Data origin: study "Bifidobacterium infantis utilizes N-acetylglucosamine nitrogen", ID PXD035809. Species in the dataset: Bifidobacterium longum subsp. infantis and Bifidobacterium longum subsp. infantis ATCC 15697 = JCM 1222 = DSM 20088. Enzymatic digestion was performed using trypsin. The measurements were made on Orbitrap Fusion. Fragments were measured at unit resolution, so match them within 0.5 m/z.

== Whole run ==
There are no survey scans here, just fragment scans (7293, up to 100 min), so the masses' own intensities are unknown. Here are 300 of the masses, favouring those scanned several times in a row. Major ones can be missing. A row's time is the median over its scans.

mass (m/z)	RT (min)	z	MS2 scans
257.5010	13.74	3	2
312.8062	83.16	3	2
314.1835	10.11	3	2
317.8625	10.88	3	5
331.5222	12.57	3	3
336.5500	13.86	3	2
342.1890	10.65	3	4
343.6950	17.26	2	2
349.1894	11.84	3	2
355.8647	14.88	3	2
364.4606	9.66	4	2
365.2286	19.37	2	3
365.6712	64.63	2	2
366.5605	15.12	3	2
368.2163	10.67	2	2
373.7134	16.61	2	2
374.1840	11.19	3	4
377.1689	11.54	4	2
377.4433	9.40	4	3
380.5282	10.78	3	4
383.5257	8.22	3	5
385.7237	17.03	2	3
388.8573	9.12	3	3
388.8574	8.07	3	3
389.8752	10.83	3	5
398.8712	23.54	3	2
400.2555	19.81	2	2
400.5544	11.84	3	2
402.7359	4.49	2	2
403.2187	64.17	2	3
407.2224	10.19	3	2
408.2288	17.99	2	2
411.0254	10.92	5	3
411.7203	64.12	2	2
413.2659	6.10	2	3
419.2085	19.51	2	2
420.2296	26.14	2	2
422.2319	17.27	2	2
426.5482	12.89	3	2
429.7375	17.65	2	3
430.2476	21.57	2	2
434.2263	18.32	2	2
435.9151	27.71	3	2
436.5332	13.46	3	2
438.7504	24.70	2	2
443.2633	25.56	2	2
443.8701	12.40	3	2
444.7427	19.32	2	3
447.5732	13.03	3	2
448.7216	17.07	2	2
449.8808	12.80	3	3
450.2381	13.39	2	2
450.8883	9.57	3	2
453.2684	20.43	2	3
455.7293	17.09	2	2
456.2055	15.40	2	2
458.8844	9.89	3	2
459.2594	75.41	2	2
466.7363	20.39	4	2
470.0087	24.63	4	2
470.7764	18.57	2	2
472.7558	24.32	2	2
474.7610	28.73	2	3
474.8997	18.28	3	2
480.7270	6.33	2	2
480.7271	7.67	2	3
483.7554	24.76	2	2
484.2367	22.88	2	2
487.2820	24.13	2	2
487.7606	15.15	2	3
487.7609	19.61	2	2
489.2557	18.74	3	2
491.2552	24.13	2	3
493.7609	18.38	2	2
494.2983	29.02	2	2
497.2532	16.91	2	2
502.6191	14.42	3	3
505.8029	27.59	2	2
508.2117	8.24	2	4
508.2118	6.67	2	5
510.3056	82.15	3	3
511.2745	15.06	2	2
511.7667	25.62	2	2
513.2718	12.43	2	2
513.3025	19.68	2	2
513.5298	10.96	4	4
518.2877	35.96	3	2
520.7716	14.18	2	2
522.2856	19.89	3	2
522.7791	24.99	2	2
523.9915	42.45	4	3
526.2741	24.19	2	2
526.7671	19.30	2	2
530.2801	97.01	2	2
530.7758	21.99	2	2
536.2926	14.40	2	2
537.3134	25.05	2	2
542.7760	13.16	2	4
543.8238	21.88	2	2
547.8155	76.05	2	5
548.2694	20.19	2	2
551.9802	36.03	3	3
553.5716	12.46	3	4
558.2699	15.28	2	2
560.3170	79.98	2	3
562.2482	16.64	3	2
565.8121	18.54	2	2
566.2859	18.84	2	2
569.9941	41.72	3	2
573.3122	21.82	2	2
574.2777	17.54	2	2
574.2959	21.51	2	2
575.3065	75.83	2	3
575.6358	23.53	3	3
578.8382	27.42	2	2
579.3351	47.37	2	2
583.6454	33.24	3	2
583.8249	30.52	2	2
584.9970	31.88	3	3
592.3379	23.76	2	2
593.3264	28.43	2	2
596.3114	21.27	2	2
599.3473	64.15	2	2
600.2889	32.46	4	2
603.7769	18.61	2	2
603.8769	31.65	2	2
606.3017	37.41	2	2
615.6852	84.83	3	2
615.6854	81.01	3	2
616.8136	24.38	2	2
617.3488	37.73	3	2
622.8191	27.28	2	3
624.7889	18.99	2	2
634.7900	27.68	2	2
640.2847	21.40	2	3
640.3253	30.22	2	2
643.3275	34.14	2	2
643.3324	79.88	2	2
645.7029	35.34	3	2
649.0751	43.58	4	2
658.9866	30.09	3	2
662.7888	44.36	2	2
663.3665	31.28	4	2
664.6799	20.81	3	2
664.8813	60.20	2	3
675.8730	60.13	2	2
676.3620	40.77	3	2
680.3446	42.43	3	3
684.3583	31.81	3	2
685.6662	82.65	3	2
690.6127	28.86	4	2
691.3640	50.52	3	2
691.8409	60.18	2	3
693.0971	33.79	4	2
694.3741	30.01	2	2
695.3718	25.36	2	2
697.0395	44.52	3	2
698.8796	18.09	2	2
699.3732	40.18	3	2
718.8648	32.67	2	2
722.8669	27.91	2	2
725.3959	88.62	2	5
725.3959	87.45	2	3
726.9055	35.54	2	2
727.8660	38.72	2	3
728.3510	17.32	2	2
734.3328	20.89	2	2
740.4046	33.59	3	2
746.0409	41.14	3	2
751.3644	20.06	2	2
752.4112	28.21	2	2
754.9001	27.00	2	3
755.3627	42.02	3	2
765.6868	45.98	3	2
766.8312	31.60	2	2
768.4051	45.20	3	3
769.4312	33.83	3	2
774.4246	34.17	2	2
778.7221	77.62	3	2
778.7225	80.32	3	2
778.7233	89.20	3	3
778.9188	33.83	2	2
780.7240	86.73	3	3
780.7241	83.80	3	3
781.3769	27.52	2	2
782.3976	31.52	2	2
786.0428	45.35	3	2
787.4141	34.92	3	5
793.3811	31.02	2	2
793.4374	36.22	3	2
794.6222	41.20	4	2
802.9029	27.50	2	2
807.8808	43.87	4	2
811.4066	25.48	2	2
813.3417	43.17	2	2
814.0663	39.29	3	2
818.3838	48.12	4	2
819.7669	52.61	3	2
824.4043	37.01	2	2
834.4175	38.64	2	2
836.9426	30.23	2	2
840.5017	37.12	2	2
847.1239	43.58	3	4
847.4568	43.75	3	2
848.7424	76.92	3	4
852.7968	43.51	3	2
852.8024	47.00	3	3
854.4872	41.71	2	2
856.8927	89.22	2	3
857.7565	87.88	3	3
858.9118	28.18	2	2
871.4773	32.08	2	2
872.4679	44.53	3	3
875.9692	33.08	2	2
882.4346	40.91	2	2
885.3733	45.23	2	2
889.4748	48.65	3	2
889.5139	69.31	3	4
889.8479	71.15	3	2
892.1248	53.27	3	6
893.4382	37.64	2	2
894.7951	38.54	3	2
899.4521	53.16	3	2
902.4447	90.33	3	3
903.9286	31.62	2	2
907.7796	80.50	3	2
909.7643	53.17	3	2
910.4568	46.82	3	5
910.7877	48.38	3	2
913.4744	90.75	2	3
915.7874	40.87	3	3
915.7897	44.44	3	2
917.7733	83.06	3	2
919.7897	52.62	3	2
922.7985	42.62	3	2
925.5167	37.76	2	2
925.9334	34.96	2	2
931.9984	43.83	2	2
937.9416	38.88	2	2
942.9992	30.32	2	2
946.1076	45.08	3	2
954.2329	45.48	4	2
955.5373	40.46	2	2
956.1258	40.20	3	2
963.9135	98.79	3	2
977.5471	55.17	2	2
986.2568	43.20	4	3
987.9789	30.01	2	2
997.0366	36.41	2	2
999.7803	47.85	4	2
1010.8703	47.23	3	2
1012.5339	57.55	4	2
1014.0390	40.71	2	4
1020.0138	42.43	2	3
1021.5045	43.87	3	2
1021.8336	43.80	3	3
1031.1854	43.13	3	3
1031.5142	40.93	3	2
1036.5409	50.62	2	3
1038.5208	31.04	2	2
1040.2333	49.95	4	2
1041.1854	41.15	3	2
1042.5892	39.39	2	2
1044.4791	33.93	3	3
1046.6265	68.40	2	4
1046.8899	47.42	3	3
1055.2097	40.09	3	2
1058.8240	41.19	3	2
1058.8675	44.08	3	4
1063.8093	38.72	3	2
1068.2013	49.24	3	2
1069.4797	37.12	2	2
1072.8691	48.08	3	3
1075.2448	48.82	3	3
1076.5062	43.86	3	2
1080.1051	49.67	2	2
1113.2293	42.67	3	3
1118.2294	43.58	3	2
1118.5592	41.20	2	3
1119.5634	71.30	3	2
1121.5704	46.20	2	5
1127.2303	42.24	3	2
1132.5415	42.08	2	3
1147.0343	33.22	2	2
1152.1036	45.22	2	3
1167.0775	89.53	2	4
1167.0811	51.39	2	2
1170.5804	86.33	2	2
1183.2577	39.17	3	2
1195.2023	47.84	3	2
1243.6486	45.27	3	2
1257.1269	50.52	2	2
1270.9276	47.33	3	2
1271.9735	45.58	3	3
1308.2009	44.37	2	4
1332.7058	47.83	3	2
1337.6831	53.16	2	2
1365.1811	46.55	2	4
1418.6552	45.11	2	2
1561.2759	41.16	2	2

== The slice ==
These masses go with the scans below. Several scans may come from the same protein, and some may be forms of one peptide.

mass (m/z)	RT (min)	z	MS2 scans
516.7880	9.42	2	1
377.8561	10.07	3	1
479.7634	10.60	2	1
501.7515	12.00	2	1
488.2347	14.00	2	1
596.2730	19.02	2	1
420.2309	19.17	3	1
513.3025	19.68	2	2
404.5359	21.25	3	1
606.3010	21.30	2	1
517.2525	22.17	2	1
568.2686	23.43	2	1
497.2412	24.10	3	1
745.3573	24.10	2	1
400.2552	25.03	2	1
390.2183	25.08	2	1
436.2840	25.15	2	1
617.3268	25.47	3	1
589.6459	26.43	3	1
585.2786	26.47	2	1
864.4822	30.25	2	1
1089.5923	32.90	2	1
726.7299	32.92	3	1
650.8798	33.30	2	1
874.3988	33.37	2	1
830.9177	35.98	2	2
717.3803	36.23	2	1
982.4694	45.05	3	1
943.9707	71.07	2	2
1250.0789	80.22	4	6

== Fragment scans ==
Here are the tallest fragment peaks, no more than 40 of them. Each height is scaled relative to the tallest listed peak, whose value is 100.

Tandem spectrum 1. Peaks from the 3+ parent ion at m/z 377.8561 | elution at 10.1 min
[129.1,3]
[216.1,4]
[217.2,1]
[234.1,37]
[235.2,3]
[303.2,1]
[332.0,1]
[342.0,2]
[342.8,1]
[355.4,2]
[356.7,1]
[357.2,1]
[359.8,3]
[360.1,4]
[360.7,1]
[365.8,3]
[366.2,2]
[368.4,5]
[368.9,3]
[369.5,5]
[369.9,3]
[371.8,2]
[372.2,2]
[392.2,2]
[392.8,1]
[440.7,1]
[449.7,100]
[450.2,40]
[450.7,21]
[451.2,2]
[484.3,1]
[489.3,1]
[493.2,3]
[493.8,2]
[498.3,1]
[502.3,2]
ID: HRYPSAADSK
Estimated probability: 75%
Lower-ranked matches: none in contention
Source protein: Putative cold-shock DNA-binding domain protein (Blon_0699, B7GPS3), if the peptide is right
Annotation: 449.7 [b8++], 234.1 [y2+], 216.1 [y2-H2O+], 129.1 [y1-H2O+], 493.2 [b9++], 392.2 [b7++]

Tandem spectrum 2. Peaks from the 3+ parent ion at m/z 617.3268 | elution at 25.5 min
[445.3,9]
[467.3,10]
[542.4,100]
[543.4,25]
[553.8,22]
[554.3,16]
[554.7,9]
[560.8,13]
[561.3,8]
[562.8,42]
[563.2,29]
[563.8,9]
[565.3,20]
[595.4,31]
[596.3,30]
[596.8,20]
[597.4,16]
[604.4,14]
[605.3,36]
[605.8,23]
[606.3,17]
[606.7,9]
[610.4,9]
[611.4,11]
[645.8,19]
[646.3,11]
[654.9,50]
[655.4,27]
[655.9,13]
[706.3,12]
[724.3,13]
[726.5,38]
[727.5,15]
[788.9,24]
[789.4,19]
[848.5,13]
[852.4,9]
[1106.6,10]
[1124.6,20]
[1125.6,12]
ID: VGITHLGDDDTIAPAVQK
Estimated probability: 90%
Lower-ranked matches: none in contention
Source protein: Extracellular solute-binding protein, family 3 (Blon_0747, B7GPX1)
Annotation: 542.4 [y5+], 654.9 [b13++], 562.8 [b11++], 726.5 [y7+], 595.4 [y6-H2O+], 543.4 [y5+ 13C], 788.9 [b16++], 553.8 [b11-H2O++], 1124.6 [b11+], 645.8 [b13-H2O++], 727.5 [y7+ 13C], 1125.6 [b11+ 13C], 1106.6 [b11-H2O+], 445.3 [y4+], 852.4 [b17++], 610.4 [b12-H2O++]

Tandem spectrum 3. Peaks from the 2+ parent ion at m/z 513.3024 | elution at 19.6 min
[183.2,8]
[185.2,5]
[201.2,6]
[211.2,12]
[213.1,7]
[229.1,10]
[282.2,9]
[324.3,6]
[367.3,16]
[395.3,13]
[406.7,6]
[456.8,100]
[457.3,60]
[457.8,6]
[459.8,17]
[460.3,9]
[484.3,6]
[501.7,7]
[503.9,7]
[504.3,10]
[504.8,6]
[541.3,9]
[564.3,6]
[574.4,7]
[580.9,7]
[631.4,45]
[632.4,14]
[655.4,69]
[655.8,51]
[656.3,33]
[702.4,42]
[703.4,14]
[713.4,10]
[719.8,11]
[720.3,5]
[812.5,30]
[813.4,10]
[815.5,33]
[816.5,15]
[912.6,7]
ID: IPLAGTSPAAK
Estimated probability: 99%
Lower-ranked matches: none in contention
Source protein: Glutamine synthetase (Blon_1893, B7GTQ8)
Annotation: 456.8 [y10++], 631.4 [y7+], 702.4 [y8+], 815.5 [y9+], 367.3 [a4+], 816.5 [y9+ 13C], 703.4 [y8+ 13C], 632.4 [y7+ 13C], 395.3 [b4+], 211.2 [b2+], 504.3 [precursor-H2O++], 183.2 [a2+], 574.4 [y6+], 912.6 [y10+], 324.3 [b3+], 201.2 [y2-NH3+]

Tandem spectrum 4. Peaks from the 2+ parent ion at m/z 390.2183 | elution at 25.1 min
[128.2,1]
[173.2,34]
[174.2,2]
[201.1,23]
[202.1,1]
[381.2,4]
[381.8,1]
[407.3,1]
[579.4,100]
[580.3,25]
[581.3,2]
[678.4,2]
ID: TVGDLFK
Estimated probability: 98%
Lower-ranked matches: none in contention
Source protein: Elongation factor Ts (tsf, B7GQR9)
Annotation: 579.4 [y5+], 173.2 [a2+], 580.3 [y5+ 13C], 201.1 [b2+], 381.2 [precursor-H2O++], 407.3 [y3+]

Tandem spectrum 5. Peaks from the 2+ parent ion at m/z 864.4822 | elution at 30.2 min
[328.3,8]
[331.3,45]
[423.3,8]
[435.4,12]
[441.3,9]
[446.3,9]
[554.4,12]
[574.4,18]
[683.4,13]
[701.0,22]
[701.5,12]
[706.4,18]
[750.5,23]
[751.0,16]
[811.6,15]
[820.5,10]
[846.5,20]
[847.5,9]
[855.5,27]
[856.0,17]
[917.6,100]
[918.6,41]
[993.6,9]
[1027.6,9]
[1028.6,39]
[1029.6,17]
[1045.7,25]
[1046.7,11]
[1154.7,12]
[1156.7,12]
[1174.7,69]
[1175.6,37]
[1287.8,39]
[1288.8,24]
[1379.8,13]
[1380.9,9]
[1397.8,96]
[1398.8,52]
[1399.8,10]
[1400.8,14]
ID: EVVLLEQPFVKDPSK
Estimated probability: 99%
Lower-ranked matches: none in contention
Source protein: Elongation factor Ts (tsf, B7GQR9)
Annotation: 917.6 [y8+], 1397.8 [b12+], 1174.7 [y10+], 1398.8 [b12+ 13C], 331.3 [y3+], 918.6 [y8+ 13C], 1287.8 [y11+], 1028.6 [y9-NH3+], 1175.6 [y10+ 13C], 855.5 [precursor-H2O++], 1045.7 [y9+], 1288.8 [y11+ 13C], 750.5 [y13++], 701.0 [y12++], 574.4 [y5+], 1029.6 [y9-NH3+ 13C], 811.6 [b7+], 1400.8 [y12+], 1379.8 [b12-H2O+], 683.4 [b6+], 1156.7 [y10-H2O+], 1154.7 [b10+], 554.4 [b5+], 1046.7 [y9+ 13C], 820.5 [y7+], 441.3 [b4+], 446.3 [y4+], 1380.9 [b12-H2O+ 13C], 1027.6 [y9-H2O+ or a9+], 423.3 [b4-H2O+], 328.3 [b3+]

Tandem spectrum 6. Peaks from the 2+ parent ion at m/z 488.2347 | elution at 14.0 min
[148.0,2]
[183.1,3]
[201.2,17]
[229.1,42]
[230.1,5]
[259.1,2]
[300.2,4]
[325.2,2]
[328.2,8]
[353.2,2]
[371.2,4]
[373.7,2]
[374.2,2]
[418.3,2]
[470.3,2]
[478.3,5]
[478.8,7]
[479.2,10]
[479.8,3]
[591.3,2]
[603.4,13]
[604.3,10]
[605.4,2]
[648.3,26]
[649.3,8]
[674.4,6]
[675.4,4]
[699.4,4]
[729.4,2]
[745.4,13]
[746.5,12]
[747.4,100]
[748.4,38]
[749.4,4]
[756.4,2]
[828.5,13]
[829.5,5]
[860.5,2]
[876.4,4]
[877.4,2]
ID: VEVGKGEEE
Estimated probability: 99%
Lower-ranked matches: none in contention
Source protein: Elongation factor Ts (tsf, B7GQR9)
Annotation: 747.4 [y7+], 229.1 [b2+], 748.4 [y7+ 13C], 648.3 [y6+], 201.2 [a2+], 828.5 [b8+], 479.2 [precursor-H2O++], 649.3 [y6+ 13C], 328.2 [b3+], 829.5 [b8+ 13C], 876.4 [y8+], 300.2 [a3+], 699.4 [b7+], 148.0 [y1+], 729.4 [y7-H2O+], 877.4 [y8+ 13C]

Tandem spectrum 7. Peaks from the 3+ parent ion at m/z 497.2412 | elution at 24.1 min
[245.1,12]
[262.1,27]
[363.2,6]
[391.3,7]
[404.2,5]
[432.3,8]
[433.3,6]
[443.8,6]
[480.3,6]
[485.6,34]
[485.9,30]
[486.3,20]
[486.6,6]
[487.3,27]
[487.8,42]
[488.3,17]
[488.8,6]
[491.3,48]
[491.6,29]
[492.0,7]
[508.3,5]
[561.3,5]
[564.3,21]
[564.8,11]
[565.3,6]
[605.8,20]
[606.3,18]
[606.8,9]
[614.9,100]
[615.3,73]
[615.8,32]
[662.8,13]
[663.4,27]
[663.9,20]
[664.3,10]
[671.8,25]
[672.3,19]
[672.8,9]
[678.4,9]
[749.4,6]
ID: FNTLQHAGDDLMK
Estimated probability: 99%
Lower-ranked matches: none in contention
Source protein: Glutamine synthetase (Blon_1893, B7GTQ8)
Annotation: 614.9 [y11++], 491.3 [precursor-H2O+++], 262.1 [b2+], 671.8 [y12++], 564.3 [y10++], 245.1 [b2-NH3+], 678.4 [y6+], 391.3 [y3+], 443.8 [y8++], 749.4 [y7+], 363.2 [b3+]

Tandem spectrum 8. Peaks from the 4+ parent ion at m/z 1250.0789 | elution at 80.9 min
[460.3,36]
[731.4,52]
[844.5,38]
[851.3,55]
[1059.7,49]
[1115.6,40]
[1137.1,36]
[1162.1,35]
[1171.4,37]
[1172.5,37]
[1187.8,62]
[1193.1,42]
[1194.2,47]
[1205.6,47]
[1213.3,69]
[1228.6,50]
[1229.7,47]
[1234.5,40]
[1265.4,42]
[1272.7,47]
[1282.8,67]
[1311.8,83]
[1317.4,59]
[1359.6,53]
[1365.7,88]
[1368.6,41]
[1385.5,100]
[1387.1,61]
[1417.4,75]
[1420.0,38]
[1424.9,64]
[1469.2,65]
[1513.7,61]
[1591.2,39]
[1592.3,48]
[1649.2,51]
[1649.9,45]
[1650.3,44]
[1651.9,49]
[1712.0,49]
ID: not identified

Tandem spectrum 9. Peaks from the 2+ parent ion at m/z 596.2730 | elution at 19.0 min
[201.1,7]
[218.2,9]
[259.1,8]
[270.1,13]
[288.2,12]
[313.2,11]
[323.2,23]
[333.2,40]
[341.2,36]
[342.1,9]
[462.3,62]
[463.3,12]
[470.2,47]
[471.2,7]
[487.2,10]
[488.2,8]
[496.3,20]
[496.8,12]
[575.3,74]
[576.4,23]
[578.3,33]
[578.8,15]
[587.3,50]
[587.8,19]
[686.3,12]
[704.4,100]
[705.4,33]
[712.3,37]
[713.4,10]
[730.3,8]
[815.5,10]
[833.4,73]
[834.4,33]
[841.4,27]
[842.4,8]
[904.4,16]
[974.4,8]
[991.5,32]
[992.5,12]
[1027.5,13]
ID: EASAEELEDAK
Estimated probability: 99%
Lower-ranked matches: none in contention
Source protein: SSS sodium solute transporter superfamily (Blon_1383, B7GRP0)
Annotation: 704.4 [y6+], 575.3 [y5+], 833.4 [y7+], 462.3 [y4+], 587.3 [precursor-H2O++], 470.2 [b5-H2O+], 333.2 [y3+], 712.3 [b7-H2O+], 341.2 [b4-H2O+], 834.4 [y7+ 13C], 705.4 [y6+ 13C], 991.5 [y9+], 841.4 [b8-H2O+], 576.4 [y5+ 13C], 496.3 [y9++], 904.4 [y8+], 270.1 [b3-H2O+], 1027.5 [b10-H2O+], 288.2 [b3+], 992.5 [y9+ 13C], 463.3 [y4+ 13C], 686.3 [y6-H2O+], 815.5 [y7-H2O+], 487.2 [y9-H2O++], 713.4 [b7-H2O+ 13C], 218.2 [y2+], 842.4 [b8-H2O+ 13C], 974.4 [b9+], 730.3 [b7+], 201.1 [b2+]

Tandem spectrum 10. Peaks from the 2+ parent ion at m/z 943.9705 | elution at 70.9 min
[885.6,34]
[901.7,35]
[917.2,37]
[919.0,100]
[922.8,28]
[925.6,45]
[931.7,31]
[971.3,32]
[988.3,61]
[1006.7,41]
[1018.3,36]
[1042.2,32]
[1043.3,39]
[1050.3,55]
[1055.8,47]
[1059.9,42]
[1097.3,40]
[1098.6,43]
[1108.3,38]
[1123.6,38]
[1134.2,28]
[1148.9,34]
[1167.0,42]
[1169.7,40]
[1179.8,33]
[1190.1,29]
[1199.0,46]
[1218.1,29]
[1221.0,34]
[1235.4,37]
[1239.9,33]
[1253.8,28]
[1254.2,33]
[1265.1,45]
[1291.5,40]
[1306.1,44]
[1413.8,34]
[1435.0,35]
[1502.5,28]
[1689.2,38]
ID: none found

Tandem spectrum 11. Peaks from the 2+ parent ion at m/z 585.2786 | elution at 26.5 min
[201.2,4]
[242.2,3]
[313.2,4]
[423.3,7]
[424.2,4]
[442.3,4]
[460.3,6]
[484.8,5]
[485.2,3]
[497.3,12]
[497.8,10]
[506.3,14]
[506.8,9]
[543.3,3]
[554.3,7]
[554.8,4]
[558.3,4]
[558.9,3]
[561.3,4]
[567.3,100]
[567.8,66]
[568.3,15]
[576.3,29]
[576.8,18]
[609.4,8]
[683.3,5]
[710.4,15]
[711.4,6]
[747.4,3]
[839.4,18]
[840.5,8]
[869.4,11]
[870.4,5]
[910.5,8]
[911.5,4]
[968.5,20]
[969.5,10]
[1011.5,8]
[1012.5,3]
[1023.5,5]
ID: GTTAETWFEK
Estimated probability: 99%
Lower-ranked matches: none in contention
Source protein: Extracellular solute-binding protein, family 3 (Blon_0747, B7GPX1)
Annotation: 576.3 [precursor-H2O++], 839.4 [y6+], 710.4 [y5+], 506.3 [y8++], 497.3 [y8-H2O++], 609.4 [y4+], 840.5 [y6+ 13C], 910.5 [y7+], 1011.5 [y8+], 423.3 [y3+], 460.3 [b5+], 711.4 [y5+ 13C], 1023.5 [b9+], 911.5 [y7+ 13C], 561.3 [b6+], 442.3 [b5-H2O+], 313.2 [b4-H2O+], 747.4 [b7+], 543.3 [b6-H2O+], 242.2 [b3-H2O+], 1012.5 [y8+ 13C]

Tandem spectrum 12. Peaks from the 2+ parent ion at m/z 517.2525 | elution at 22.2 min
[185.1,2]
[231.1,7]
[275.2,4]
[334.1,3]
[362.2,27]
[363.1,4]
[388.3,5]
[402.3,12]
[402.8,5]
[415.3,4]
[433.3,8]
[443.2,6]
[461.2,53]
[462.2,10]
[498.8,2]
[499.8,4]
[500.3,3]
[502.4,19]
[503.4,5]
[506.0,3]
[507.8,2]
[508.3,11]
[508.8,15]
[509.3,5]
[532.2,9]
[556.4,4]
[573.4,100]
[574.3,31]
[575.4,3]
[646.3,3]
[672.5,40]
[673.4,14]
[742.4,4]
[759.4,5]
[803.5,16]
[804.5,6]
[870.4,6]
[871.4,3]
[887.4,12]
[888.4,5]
ID: DDMVANLQK
Estimated probability: 99%
Lower-ranked matches: none in contention
Source protein: Glutamine synthetase (Blon_1893, B7GTQ8)
Annotation: 573.4 [y5+], 461.2 [b4+], 672.5 [y6+], 574.3 [y5+ 13C], 362.2 [b3+], 502.4 [y4+], 803.5 [y7+], 673.4 [y6+ 13C], 402.3 [y7++], 887.4 [b8+], 508.3 [precursor-H2O++], 462.2 [b4+ 13C], 532.2 [b5+], 433.3 [a4+], 231.1 [b2+], 804.5 [y7+ 13C], 443.2 [b4-H2O+], 870.4 [b8-NH3+], 759.4 [b7+], 888.4 [b8+ 13C], 503.4 [y4+ 13C], 388.3 [y3+], 363.1 [b3+ 13C], 556.4 [y5-NH3+], 275.2 [y2+], 742.4 [b7-NH3+], 646.3 [b6+], 871.4 [b8-NH3+ 13C], 334.1 [a3+]

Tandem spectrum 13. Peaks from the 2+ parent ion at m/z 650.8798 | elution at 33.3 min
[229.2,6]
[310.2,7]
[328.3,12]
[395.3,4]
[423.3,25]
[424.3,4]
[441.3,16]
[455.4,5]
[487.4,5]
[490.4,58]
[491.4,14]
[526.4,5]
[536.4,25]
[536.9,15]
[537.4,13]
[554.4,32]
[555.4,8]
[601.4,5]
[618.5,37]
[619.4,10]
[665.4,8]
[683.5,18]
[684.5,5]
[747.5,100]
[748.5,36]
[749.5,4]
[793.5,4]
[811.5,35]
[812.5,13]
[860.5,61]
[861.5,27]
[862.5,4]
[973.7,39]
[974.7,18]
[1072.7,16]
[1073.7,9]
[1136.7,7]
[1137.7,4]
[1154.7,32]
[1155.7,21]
Relative to scan 5, the neutral mass is about 427.20 Da lighter. Recurring here: scan 5's b3+, b4+, b5+, b6+, b7+ and b10+. Moved by the same mass: that scan's y8+ to 490.4 (y4+ here), y9+ to 618.5 (y5+ here), y10+ to 747.5 (y6+ here), y11+ to 860.5 (y7+ here), y12+ to 973.7 (y8+ here).
ID: EVVLLEQPFVK
Estimated probability: 99%
Lower-ranked matches: none in contention
Source protein: Elongation factor Ts (tsf, B7GQR9)
Annotation: 747.5 [y6+], 860.5 [y7+], 490.4 [y4+], 973.7 [y8+], 618.5 [y5+], 748.5 [y6+ 13C], 811.5 [b7+], 1154.7 [b10+], 554.4 [b5+], 861.5 [y7+ 13C], 423.3 [b4-H2O+], 536.4 [b5-H2O+], 1155.7 [b10+ 13C], 974.7 [y8+ 13C], 683.5 [b6+], 1072.7 [y9+], 441.3 [b4+], 536.9 [y9++], 491.4 [y4+ 13C], 812.5 [b7+ 13C], 328.3 [b3+], 619.4 [y5+ 13C], 1073.7 [y9+ 13C], 555.4 [b5+ 13C], 665.4 [b6-H2O+], 1136.7 [b10-H2O+], 310.2 [b3-H2O+], 229.2 [b2+], 487.4 [y8++], 601.4 [y5-NH3+], 684.5 [b6+ 13C], 526.4 [a5+], 793.5 [b7-H2O+]

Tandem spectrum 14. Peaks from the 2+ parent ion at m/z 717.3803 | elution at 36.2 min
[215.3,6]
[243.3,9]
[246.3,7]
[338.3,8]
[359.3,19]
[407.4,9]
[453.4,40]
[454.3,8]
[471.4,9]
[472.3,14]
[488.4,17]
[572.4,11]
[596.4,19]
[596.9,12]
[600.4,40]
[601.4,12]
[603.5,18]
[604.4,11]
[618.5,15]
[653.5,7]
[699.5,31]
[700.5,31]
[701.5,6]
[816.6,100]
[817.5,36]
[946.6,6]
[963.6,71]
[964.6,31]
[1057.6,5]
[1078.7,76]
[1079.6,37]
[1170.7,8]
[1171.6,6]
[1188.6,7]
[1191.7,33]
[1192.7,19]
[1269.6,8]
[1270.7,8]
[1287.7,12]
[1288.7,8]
ID: ELLDFVNDEIVK
Estimated probability: 99%
Lower-ranked matches: none in contention
Source protein: Extracellular solute-binding protein, family 3 (Blon_0747, B7GPX1)
Annotation: 816.6 [y7+], 1078.7 [y9+], 963.6 [y8+], 453.4 [b4-H2O+], 600.4 [b5-H2O+], 1079.6 [y9+ 13C], 817.5 [y7+ 13C], 1191.7 [y10+], 699.5 [b6-H2O+], 964.6 [y8+ 13C], 359.3 [y3+], 596.4 [y10++], 1192.7 [y10+ 13C], 603.5 [y5+], 488.4 [y4+], 618.5 [b5+], 1287.7 [b11+], 601.4 [b5-H2O+ 13C], 243.3 [b2+], 471.4 [b4+], 338.3 [b3-H2O+], 1269.6 [b11-H2O+], 1288.7 [b11+ 13C], 1170.7 [b10-H2O+], 1188.6 [b10+], 246.3 [y2+], 215.3 [a2+], 1057.6 [b9-H2O+]

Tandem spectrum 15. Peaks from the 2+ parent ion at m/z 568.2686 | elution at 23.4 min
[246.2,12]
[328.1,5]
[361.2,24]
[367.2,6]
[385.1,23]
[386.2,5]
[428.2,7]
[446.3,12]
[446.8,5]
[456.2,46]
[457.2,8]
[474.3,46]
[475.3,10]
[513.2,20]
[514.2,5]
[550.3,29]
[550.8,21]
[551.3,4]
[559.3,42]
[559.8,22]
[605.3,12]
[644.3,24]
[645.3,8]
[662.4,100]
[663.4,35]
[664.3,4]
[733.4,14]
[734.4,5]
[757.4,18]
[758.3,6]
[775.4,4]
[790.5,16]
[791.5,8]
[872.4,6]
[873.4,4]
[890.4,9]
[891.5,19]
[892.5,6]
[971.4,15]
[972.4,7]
ID: EDTGAGMLDVK
Estimated probability: 99%
Lower-ranked matches: none in contention
Source protein: Elongation factor Ts (tsf, B7GQR9)
Annotation: 662.4 [y6+], 474.3 [y4+], 456.2 [b5-H2O+], 559.3 [precursor-H2O++], 663.4 [y6+ 13C], 644.3 [b7-H2O+], 361.2 [y3+], 385.1 [b4-H2O+], 513.2 [b6-H2O+], 891.5 [y9+], 757.4 [b8-H2O+], 790.5 [y8+], 971.4 [b10-H2O+], 733.4 [y7+], 246.2 [y2+], 446.3 [y9++ or a5+], 605.3 [y5+], 475.3 [y4+ 13C], 890.4 [b9+], 791.5 [y8+ 13C], 457.2 [b5-H2O+ 13C], 972.4 [b10-H2O+ 13C], 872.4 [b9-H2O+], 892.5 [y9+ 13C], 367.2 [y7++], 758.3 [b8-H2O+ 13C], 734.4 [y7+ 13C], 328.1 [b3-H2O+], 775.4 [b8+]

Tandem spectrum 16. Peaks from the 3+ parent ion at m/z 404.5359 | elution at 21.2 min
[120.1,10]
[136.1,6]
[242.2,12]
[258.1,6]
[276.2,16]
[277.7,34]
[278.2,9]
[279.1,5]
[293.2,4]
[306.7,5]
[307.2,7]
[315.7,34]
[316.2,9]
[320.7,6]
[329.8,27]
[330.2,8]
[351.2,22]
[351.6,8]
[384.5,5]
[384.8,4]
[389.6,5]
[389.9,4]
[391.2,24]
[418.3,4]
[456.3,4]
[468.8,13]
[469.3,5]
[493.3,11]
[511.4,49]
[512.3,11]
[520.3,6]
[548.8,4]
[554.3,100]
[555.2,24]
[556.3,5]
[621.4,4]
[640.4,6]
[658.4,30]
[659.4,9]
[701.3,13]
ID: DGKPLFYDEK
Estimated probability: 99%
Lower-ranked matches: none in contention
Source protein: Glutamine synthetase (Blon_1893, B7GTQ8)
Annotation: 554.3 [y4+], 511.4 [b5+], 277.7 [y4++], 658.4 [b6+], 329.8 [b6++], 555.2 [y4+ 13C], 391.2 [y3+], 351.2 [y5++], 276.2 [y2+], 468.8 [b8++], 701.3 [y5+], 493.3 [b5-H2O+], 512.3 [b5+ 13C], 120.1 [imm(F)], 659.4 [b6+ 13C], 640.4 [b6-H2O+], 136.1 [imm(Y)], 258.1 [y2-H2O+], 520.3 [y8++], 320.7 [b6-H2O++], 456.3 [y7++], 548.8 [y9++]

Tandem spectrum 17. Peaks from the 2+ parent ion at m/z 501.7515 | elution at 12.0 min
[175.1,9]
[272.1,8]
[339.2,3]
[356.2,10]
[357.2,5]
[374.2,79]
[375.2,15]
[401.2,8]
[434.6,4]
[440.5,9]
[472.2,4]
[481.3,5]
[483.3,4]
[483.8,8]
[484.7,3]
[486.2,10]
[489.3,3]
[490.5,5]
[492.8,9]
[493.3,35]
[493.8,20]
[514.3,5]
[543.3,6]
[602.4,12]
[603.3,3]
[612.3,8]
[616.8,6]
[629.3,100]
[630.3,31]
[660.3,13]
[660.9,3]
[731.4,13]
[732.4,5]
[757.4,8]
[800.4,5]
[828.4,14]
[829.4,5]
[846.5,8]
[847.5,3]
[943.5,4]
ID: RDEIDQAR
Estimated probability: 99%
Lower-ranked matches: none in contention
Source protein: Glutamine synthetase (Blon_1893, B7GTQ8)
Annotation: 629.3 [b5+], 374.2 [y3+], 630.3 [b5+ 13C], 375.2 [y3+ 13C], 828.4 [b7+], 731.4 [y6+], 602.4 [y5+], 356.2 [y3-H2O+], 175.1 [y1+], 492.8 [precursor-H2O++], 846.5 [y7+], 401.2 [b3+], 757.4 [b6+], 272.1 [b2+], 612.3 [b5-NH3+], 514.3 [b4+], 732.4 [y6+ 13C], 800.4 [a7+], 472.2 [y4-NH3+], 603.3 [y5+ 13C], 489.3 [y4+], 847.5 [y7+ 13C]

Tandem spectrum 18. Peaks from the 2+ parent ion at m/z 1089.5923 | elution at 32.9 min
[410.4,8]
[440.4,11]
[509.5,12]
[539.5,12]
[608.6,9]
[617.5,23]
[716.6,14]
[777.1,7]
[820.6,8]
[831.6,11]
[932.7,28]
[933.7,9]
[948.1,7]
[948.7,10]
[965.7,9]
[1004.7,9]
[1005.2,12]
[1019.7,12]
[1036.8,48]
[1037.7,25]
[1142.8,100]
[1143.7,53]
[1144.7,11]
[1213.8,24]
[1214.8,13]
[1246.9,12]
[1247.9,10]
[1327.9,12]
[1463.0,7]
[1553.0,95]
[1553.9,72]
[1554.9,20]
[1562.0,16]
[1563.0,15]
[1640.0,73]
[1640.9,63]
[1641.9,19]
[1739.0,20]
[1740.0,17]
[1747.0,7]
ID: VALGVVSPQNAPITDVGQLDGK
Estimated probability: 99%
Lower-ranked matches: none in contention
Source protein: Extracellular solute-binding protein, family 3 (Blon_0747, B7GPX1)
Annotation: 1142.8 [y11+], 1553.0 [y15+], 1640.0 [y16+], 1553.9 [y15+ 13C], 1640.9 [y16+ 13C], 1143.7 [y11+ 13C], 1036.8 [b11+], 932.7 [y9+], 1037.7 [b11+ 13C], 1213.8 [y12+], 617.5 [y6+], 1739.0 [y17+], 1740.0 [y17+ 13C], 1562.0 [b16+], 1563.0 [b16+ 13C], 716.6 [y7+], 1214.8 [y12+ 13C], 1327.9 [y13+], 1246.9 [b13+], 539.5 [b6+], 1019.7 [b11-NH3+], 831.6 [y8+], 440.4 [b5+], 948.7 [b10-NH3+], 1247.9 [b13+ 13C], 608.6 [b7-H2O+], 933.7 [y9+ 13C], 1004.7 [y20++], 965.7 [b10+], 820.6 [y16++], 948.1 [y19++], 777.1 [y15++], 1463.0 [b15+], 1747.0 [b18+]

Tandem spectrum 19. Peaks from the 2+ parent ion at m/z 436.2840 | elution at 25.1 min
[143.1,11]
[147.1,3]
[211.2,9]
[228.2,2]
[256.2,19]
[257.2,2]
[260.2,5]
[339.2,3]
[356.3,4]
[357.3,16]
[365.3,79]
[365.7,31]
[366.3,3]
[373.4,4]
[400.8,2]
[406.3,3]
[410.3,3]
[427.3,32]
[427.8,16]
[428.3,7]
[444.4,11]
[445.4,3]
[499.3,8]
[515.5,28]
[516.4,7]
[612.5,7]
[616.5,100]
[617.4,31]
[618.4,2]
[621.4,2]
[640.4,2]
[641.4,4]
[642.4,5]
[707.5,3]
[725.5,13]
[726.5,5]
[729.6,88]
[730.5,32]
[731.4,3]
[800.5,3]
ID: AAITAALIK
Estimated probability: 99%
Lower-ranked matches: none in contention
Source protein: Elongation factor Ts (tsf, B7GQR9)
Annotation: 616.5 [y6+], 729.6 [y7+], 365.3 [y7++], 427.3 [precursor-H2O++], 730.5 [y7+ 13C], 617.4 [y6+ 13C], 515.5 [y5+], 256.2 [b3+], 357.3 [b4+], 725.5 [b8+], 444.4 [y4+], 143.1 [b2+], 499.3 [b6+], 612.5 [b7+], 516.4 [y5+ 13C], 260.2 [y2+], 726.5 [b8+ 13C], 373.4 [y3+], 410.3 [b5-H2O+], 147.1 [y1+], 445.4 [y4+ 13C], 800.5 [y8+], 339.2 [b4-H2O+], 707.5 [b8-H2O+], 228.2 [a3+], 400.8 [y8++]

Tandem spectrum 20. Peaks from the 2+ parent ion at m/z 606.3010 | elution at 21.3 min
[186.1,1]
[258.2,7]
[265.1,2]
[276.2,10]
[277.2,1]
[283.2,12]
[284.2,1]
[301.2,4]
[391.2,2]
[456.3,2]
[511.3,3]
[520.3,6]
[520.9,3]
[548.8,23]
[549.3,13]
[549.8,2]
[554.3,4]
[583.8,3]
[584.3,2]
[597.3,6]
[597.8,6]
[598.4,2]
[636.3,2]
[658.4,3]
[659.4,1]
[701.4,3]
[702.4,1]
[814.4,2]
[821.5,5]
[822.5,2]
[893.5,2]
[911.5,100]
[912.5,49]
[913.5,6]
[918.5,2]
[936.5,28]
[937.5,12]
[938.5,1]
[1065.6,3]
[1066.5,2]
The same neutral mass as scan 16, in a different charge state and at about the same time. The peaks in common include that scan's b5+, b6+, y2+, y3+, y4+, y5+, y8++ and y9++.
ID: DGKPLFYDEK
Estimated probability: 99%
Lower-ranked matches: none in contention
Source protein: Glutamine synthetase (Blon_1893, B7GTQ8)
Annotation: 911.5 [y7+], 912.5 [y7+ 13C], 936.5 [b8+], 548.8 [y9++], 283.2 [b3-H2O+], 937.5 [b8+ 13C], 276.2 [y2+], 258.2 [y2-H2O+], 597.3 [precursor-H2O++], 520.3 [y8++], 821.5 [b7+], 554.3 [y4+], 301.2 [b3+], 701.4 [y5+], 1065.6 [b9+], 511.3 [b5+], 658.4 [b6+], 822.5 [b7+ 13C], 391.2 [y3+], 1066.5 [b9+ 13C], 893.5 [y7-H2O+], 918.5 [b8-H2O+], 702.4 [y5+ 13C]

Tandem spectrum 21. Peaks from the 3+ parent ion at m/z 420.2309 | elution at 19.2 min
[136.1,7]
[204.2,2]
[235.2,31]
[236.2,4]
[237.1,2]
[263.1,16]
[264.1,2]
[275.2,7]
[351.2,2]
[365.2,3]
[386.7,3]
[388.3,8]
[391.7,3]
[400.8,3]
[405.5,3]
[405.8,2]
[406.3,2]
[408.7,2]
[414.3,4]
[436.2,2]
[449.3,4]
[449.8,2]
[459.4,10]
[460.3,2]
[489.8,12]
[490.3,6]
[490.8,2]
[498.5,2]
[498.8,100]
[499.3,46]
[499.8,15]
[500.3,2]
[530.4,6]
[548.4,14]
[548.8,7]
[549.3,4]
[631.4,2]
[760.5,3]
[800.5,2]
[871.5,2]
ID: YVVHETAALAGK
Estimated probability: 99%
Lower-ranked matches: none in contention
Source protein: Glutamine synthetase (Blon_1893, B7GTQ8)
Annotation: 498.8 [y10++], 499.3 [b4+], 235.2 [a2+], 263.1 [b2+], 548.4 [y11++], 489.8 [y10-H2O++], 459.4 [y5+], 388.3 [y4+], 275.2 [y3+], 530.4 [y6+], 449.3 [y9++], 365.2 [b6++], 760.5 [y8+], 400.8 [b7++], 391.7 [b7-H2O++], 871.5 [b8+], 460.3 [y5+ 13C], 631.4 [y7+], 800.5 [b7+], 204.2 [y2+]

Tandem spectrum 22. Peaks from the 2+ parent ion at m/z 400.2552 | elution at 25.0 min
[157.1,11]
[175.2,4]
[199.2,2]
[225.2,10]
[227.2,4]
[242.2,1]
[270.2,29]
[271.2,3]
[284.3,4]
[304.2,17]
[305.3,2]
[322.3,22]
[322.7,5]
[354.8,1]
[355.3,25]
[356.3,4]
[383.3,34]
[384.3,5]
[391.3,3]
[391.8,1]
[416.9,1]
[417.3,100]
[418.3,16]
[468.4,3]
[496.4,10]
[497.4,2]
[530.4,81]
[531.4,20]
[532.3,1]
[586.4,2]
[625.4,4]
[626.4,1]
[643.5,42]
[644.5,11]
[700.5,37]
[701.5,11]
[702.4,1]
ID: VGLILER
Estimated probability: 90%
Lower-ranked matches: none in contention
Source protein: Glutamine synthetase (Blon_1893, B7GTQ8)
Annotation: 417.3 [y3+], 530.4 [y4+], 643.5 [y5+], 700.5 [y6+], 383.3 [b4+], 270.2 [b3+], 355.3 [a4+], 322.3 [y5++], 531.4 [y4+ 13C], 304.2 [y2+], 418.3 [y3+ 13C], 701.5 [y6+ 13C], 644.5 [y5+ 13C], 157.1 [b2+], 496.4 [b5+], 384.3 [b4+ 13C], 175.2 [y1+], 391.3 [precursor-H2O++], 468.4 [a5+], 497.4 [b5+ 13C], 242.2 [a3+]

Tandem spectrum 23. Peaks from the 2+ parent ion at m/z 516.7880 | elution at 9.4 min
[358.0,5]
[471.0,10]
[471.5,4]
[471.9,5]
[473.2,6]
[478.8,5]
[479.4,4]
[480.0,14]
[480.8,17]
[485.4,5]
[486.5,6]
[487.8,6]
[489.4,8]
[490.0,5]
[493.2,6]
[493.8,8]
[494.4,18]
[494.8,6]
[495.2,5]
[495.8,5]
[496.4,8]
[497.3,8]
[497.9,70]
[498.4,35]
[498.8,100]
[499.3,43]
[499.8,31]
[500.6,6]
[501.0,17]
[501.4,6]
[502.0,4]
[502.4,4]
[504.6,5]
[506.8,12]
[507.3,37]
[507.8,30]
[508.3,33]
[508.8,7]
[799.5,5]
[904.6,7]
ID: none found

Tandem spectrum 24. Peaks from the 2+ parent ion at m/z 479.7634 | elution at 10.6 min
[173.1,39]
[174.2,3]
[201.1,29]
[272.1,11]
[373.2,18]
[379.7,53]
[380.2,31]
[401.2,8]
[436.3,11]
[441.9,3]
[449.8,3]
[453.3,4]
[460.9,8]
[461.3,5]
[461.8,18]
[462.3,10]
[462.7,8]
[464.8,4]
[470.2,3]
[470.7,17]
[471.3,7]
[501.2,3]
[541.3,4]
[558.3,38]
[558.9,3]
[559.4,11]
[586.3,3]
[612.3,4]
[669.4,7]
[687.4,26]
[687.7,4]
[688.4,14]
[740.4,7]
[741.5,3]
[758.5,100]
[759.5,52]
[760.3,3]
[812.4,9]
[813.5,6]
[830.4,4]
ID: SLAEGKPEK
Estimated probability: 99%
Lower-ranked matches: none in contention
Source protein: Elongation factor Ts (tsf, B7GQR9)
Annotation: 758.5 [y7+], 379.7 [y7++], 759.5 [y7+ 13C], 173.1 [a2+], 558.3 [y5+], 201.1 [b2+], 687.4 [y6+], 373.2 [y3+], 470.7 [precursor-H2O++], 436.3 [y8++], 272.1 [b3+], 812.4 [b8+], 401.2 [b4+], 740.4 [y7-H2O+], 669.4 [y6-H2O+], 541.3 [y5-NH3+], 586.3 [b6+]

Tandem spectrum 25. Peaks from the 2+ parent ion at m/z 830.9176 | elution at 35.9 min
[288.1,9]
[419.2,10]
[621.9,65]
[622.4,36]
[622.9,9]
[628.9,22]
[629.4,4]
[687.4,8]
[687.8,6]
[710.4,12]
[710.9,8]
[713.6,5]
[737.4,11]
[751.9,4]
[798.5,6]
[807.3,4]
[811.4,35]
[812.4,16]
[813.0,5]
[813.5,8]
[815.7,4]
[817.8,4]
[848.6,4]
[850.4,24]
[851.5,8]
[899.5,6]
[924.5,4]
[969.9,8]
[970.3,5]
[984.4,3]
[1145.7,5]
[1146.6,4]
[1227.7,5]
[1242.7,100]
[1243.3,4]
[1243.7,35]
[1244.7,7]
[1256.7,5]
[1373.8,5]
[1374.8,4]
ID: SAEMPPSIVAMIATDK
Estimated probability: 90%
Lower-ranked matches: none in contention
Source protein: Elongation factor Ts (tsf, B7GQR9)
Annotation: 1242.7 [y12+], 621.9 [y12++], 419.2 [b4+], 288.1 [b3+], 687.4 [y13++], 1227.7 [b12+], 1373.8 [y13+], 1145.7 [y11+], 1146.6 [y11+ 13C], 751.9 [y14++], 1374.8 [y13+ 13C], 848.6 [y8+]

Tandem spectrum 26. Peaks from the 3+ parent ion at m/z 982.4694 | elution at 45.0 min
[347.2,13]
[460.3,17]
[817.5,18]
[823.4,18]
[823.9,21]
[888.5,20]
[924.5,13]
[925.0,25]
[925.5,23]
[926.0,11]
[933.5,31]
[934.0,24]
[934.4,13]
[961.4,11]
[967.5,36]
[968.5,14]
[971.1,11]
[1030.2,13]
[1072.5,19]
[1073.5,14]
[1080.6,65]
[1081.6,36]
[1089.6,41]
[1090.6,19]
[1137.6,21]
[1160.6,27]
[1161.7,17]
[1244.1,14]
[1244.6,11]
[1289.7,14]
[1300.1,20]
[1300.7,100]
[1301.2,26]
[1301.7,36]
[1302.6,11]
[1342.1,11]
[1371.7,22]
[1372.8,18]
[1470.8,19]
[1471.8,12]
ID: FVEFSEEVLGYAVDAEANSADELLEAK
Estimated probability: 99%
Lower-ranked matches: none in contention
Source protein: Elongation factor Ts (tsf, B7GQR9)
Annotation: 1300.7 [b11+], 1080.6 [b9+], 1089.6 [y10+], 967.5 [b8+], 1081.6 [b9+ 13C], 933.5 [y18++], 1160.6 [y11+], 1371.7 [b12+], 1137.6 [b10+], 823.9 [y16++], 888.5 [y8+], 1300.1 [b24++], 1470.8 [b13+], 1090.6 [y10+ 13C], 1072.5 [y10-NH3+], 817.5 [y7+], 1372.8 [b12+ 13C], 1161.7 [y11+ 13C], 460.3 [y4+], 968.5 [b8+ 13C], 1289.7 [y12+], 1073.5 [y10-NH3+ 13C], 347.2 [y3+], 924.5 [y18-H2O++], 1471.8 [b13+ 13C]

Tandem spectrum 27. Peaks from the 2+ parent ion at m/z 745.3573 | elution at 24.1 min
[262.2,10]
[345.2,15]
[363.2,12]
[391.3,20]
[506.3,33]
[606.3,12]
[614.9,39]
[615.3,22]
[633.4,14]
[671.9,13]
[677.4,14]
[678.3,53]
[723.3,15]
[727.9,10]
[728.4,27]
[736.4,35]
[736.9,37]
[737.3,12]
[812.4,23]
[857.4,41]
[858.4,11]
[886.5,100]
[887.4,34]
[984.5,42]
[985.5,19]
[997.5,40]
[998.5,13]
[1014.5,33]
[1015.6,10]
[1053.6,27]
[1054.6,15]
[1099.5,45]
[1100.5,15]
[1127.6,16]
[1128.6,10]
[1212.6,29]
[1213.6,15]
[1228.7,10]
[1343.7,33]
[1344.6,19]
The same neutral mass as scan 7, in a different charge state and at about the same time. The peaks in common include that scan's b2+, b3+, y3+, y6+, y11++ and y12++.
ID: FNTLQHAGDDLMK
Estimated probability: 99%
Lower-ranked matches: none in contention
Source protein: Glutamine synthetase (Blon_1893, B7GTQ8)
Annotation: 886.5 [y8+], 678.3 [y6+], 1099.5 [b10+], 984.5 [b9+], 997.5 [y9-NH3+], 614.9 [y11++], 736.4 [precursor-H2O++], 887.4 [y8+ 13C], 1343.7 [b12+], 506.3 [y4+], 1014.5 [y9+], 1212.6 [b11+], 812.4 [b7+], 391.3 [y3+], 1344.6 [b12+ 13C], 985.5 [b9+ 13C], 1127.6 [y10+], 345.2 [b3-H2O+], 1100.5 [b10+ 13C], 723.3 [b6-H2O+], 1213.6 [b11+ 13C], 998.5 [y9-NH3+ 13C], 671.9 [y12++], 363.2 [b3+], 262.2 [b2+], 1015.6 [y9+ 13C], 1228.7 [y11+], 1128.6 [y10+ 13C]

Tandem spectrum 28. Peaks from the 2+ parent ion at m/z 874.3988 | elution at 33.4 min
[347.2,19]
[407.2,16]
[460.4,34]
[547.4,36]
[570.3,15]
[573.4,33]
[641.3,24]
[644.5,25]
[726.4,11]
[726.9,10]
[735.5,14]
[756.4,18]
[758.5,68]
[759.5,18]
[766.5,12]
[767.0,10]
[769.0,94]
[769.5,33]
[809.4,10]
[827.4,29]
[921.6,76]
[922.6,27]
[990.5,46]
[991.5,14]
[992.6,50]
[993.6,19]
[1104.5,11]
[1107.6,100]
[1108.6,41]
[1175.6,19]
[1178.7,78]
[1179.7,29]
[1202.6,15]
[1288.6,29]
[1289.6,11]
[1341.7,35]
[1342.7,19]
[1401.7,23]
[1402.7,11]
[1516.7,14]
ID: YDQYADAYNALLDGR
Estimated probability: 99%
Lower-ranked matches: none in contention
Source protein: Extracellular solute-binding protein, family 3 (Blon_0747, B7GPX1)
Annotation: 1107.6 [y10+], 1178.7 [y11+], 921.6 [y8+], 758.5 [y7+], 992.6 [y9+], 990.5 [b8+], 1108.6 [y10+ 13C], 1341.7 [y12+], 460.4 [y4+], 573.4 [y5+], 827.4 [b7+], 1179.7 [y11+ 13C], 1288.6 [b11+], 922.6 [y8+ 13C], 644.5 [y6+], 641.3 [b5+], 1401.7 [b12+], 347.2 [y3+], 1175.6 [b10+], 1342.7 [y12+ 13C], 993.6 [y9+ 13C], 756.4 [b6+], 759.5 [y7+ 13C], 407.2 [b3+], 570.3 [b4+], 1516.7 [b13+], 735.5 [y13++], 991.5 [b8+ 13C], 1402.7 [b12+ 13C], 1289.6 [b11+ 13C], 1104.5 [b9+], 726.4 [y13-H2O++], 809.4 [b7-H2O+]

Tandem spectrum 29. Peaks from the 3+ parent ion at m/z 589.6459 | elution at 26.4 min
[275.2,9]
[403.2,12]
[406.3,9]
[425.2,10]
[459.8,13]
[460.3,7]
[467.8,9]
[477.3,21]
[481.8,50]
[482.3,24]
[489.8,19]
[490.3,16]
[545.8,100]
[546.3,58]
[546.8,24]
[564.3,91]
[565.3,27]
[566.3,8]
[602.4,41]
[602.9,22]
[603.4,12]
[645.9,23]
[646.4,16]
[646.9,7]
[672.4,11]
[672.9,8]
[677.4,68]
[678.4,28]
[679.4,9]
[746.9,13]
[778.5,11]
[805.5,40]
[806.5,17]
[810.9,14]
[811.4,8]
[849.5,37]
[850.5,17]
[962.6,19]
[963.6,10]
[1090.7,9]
ID: AGAAVAHEAALQISAMGAK
Estimated probability: 99%
Lower-ranked matches: none in contention
Source protein: Elongation factor Ts (tsf, B7GQR9)
Annotation: 545.8 [b12++], 564.3 [y6+], 677.4 [y7+], 481.8 [b11++], 602.4 [b13++], 805.5 [y8+], 849.5 [b10+], 678.4 [y7+ 13C], 565.3 [y6+ 13C], 645.9 [b14++], 477.3 [y5+], 962.6 [b11+], 806.5 [y8+ 13C], 850.5 [b10+ 13C], 810.9 [b18++ or y17-H2O++], 459.8 [y9++], 746.9 [b16++], 403.2 [y8++], 672.4 [b15-H2O++], 778.5 [b9+], 963.6 [b11+ 13C], 425.2 [b10++], 1090.7 [b12+], 406.3 [y4+], 275.2 [y3+]

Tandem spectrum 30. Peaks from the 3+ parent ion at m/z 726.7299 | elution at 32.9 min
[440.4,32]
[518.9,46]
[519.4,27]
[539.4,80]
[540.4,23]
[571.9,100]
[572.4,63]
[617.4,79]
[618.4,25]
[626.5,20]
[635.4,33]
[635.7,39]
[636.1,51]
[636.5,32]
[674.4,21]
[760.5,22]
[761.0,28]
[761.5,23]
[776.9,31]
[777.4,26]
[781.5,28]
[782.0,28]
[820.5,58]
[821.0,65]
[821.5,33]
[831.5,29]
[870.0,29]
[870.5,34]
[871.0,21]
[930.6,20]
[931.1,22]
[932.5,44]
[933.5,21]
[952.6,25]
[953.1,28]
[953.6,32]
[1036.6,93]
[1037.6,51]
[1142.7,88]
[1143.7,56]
The same neutral mass as scan 18, in a different charge state and at about the same time. Recurring here: scan 18's b6+, b11+, y6+, y8+, y9+, y11+, y15++ and y16++.
ID: VALGVVSPQNAPITDVGQLDGK
Estimated probability: 90%
Lower-ranked matches: none in contention
Source protein: Extracellular solute-binding protein, family 3 (Blon_0747, B7GPX1)
Annotation: 571.9 [y11++], 1036.6 [b11+], 1142.7 [y11+], 539.4 [b6+], 617.4 [y6+], 820.5 [y16++], 1143.7 [y11+ 13C], 1037.6 [b11+ 13C], 518.9 [b11++], 932.5 [y9+], 440.4 [b5+], 776.9 [y15++], 870.0 [y17++], 831.5 [y8+], 781.5 [b16++], 618.4 [y6+ 13C], 540.4 [b6+ 13C], 674.4 [b14++], 933.5 [y9+ 13C], 930.6 [b19++], 626.5 [b7+]

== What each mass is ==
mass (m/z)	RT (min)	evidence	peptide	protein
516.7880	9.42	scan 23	unknown	-
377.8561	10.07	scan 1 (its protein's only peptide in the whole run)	HRYPSAADSK (uncertain)	Putative cold-shock DNA-binding domain protein (B7GPS3), if the peptide is right (rests on one peptide)
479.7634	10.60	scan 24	SLAEGKPEK	tsf
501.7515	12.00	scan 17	RDEIDQAR	Glutamine synthetase (B7GTQ8)
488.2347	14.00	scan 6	VEVGKGEEE	tsf
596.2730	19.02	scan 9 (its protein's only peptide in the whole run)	EASAEELEDAK	SSS sodium solute transporter superfamily (B7GRP0) (rests on one peptide)
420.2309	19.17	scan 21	YVVHETAALAGK	Glutamine synthetase (B7GTQ8)
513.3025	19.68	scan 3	IPLAGTSPAAK	Glutamine synthetase (B7GTQ8)
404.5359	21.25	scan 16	DGKPLFYDEK	Glutamine synthetase (B7GTQ8)
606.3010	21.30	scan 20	DGKPLFYDEK	Glutamine synthetase (B7GTQ8)
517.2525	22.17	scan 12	DDMVANLQK	Glutamine synthetase (B7GTQ8)
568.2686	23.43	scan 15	EDTGAGMLDVK	tsf
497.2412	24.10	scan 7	FNTLQHAGDDLMK	Glutamine synthetase (B7GTQ8)
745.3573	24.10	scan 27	FNTLQHAGDDLMK	Glutamine synthetase (B7GTQ8)
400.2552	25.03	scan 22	VGLILER	Glutamine synthetase (B7GTQ8)
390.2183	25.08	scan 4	TVGDLFK	tsf
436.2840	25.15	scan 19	AAITAALIK	tsf
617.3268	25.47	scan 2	VGITHLGDDDTIAPAVQK	Extracellular solute-binding protein, family 3 (B7GPX1)
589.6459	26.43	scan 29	AGAAVAHEAALQISAMGAK	tsf
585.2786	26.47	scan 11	GTTAETWFEK	Extracellular solute-binding protein, family 3 (B7GPX1)
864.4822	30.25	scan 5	EVVLLEQPFVKDPSK	tsf
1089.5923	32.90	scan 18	VALGVVSPQNAPITDVGQLDGK	Extracellular solute-binding protein, family 3 (B7GPX1)
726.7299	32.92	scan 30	VALGVVSPQNAPITDVGQLDGK	Extracellular solute-binding protein, family 3 (B7GPX1)
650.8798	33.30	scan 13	EVVLLEQPFVK	tsf
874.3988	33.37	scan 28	YDQYADAYNALLDGR	Extracellular solute-binding protein, family 3 (B7GPX1)
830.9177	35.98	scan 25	SAEMPPSIVAMIATDK	tsf
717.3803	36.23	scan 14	ELLDFVNDEIVK	Extracellular solute-binding protein, family 3 (B7GPX1)
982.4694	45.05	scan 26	FVEFSEEVLGYAVDAEANSADELLEAK	tsf
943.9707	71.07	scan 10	unknown	-
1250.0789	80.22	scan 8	unknown	-

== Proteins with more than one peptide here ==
- Scans 2, 11, 14, 18, 28 and 30: 5 peptides of Extracellular solute-binding protein, family 3 (Blon_0747, B7GPX1). These scans cover residues 149-170, 177-186, 196-210, 233-250 and 254-265 of its 300 residues.
- Scans 3, 7, 12, 16, 17, 20, 21, 22 and 27: 7 peptides of Glutamine synthetase (Blon_1893, B7GTQ8). These scans cover residues 201-216, 233-245, 248-259, 285-294, 354-364 and 457-464 of its 478 residues.
- Scans 4, 5, 6, 13, 15, 19, 24, 25, 26 and 29: 10 peptides of Elongation factor Ts (tsf, B7GQR9). These scans cover residues 2-10, 14-24, 93-119, 161-195, 218-226, 242-263 and 275-283 of its 283 residues.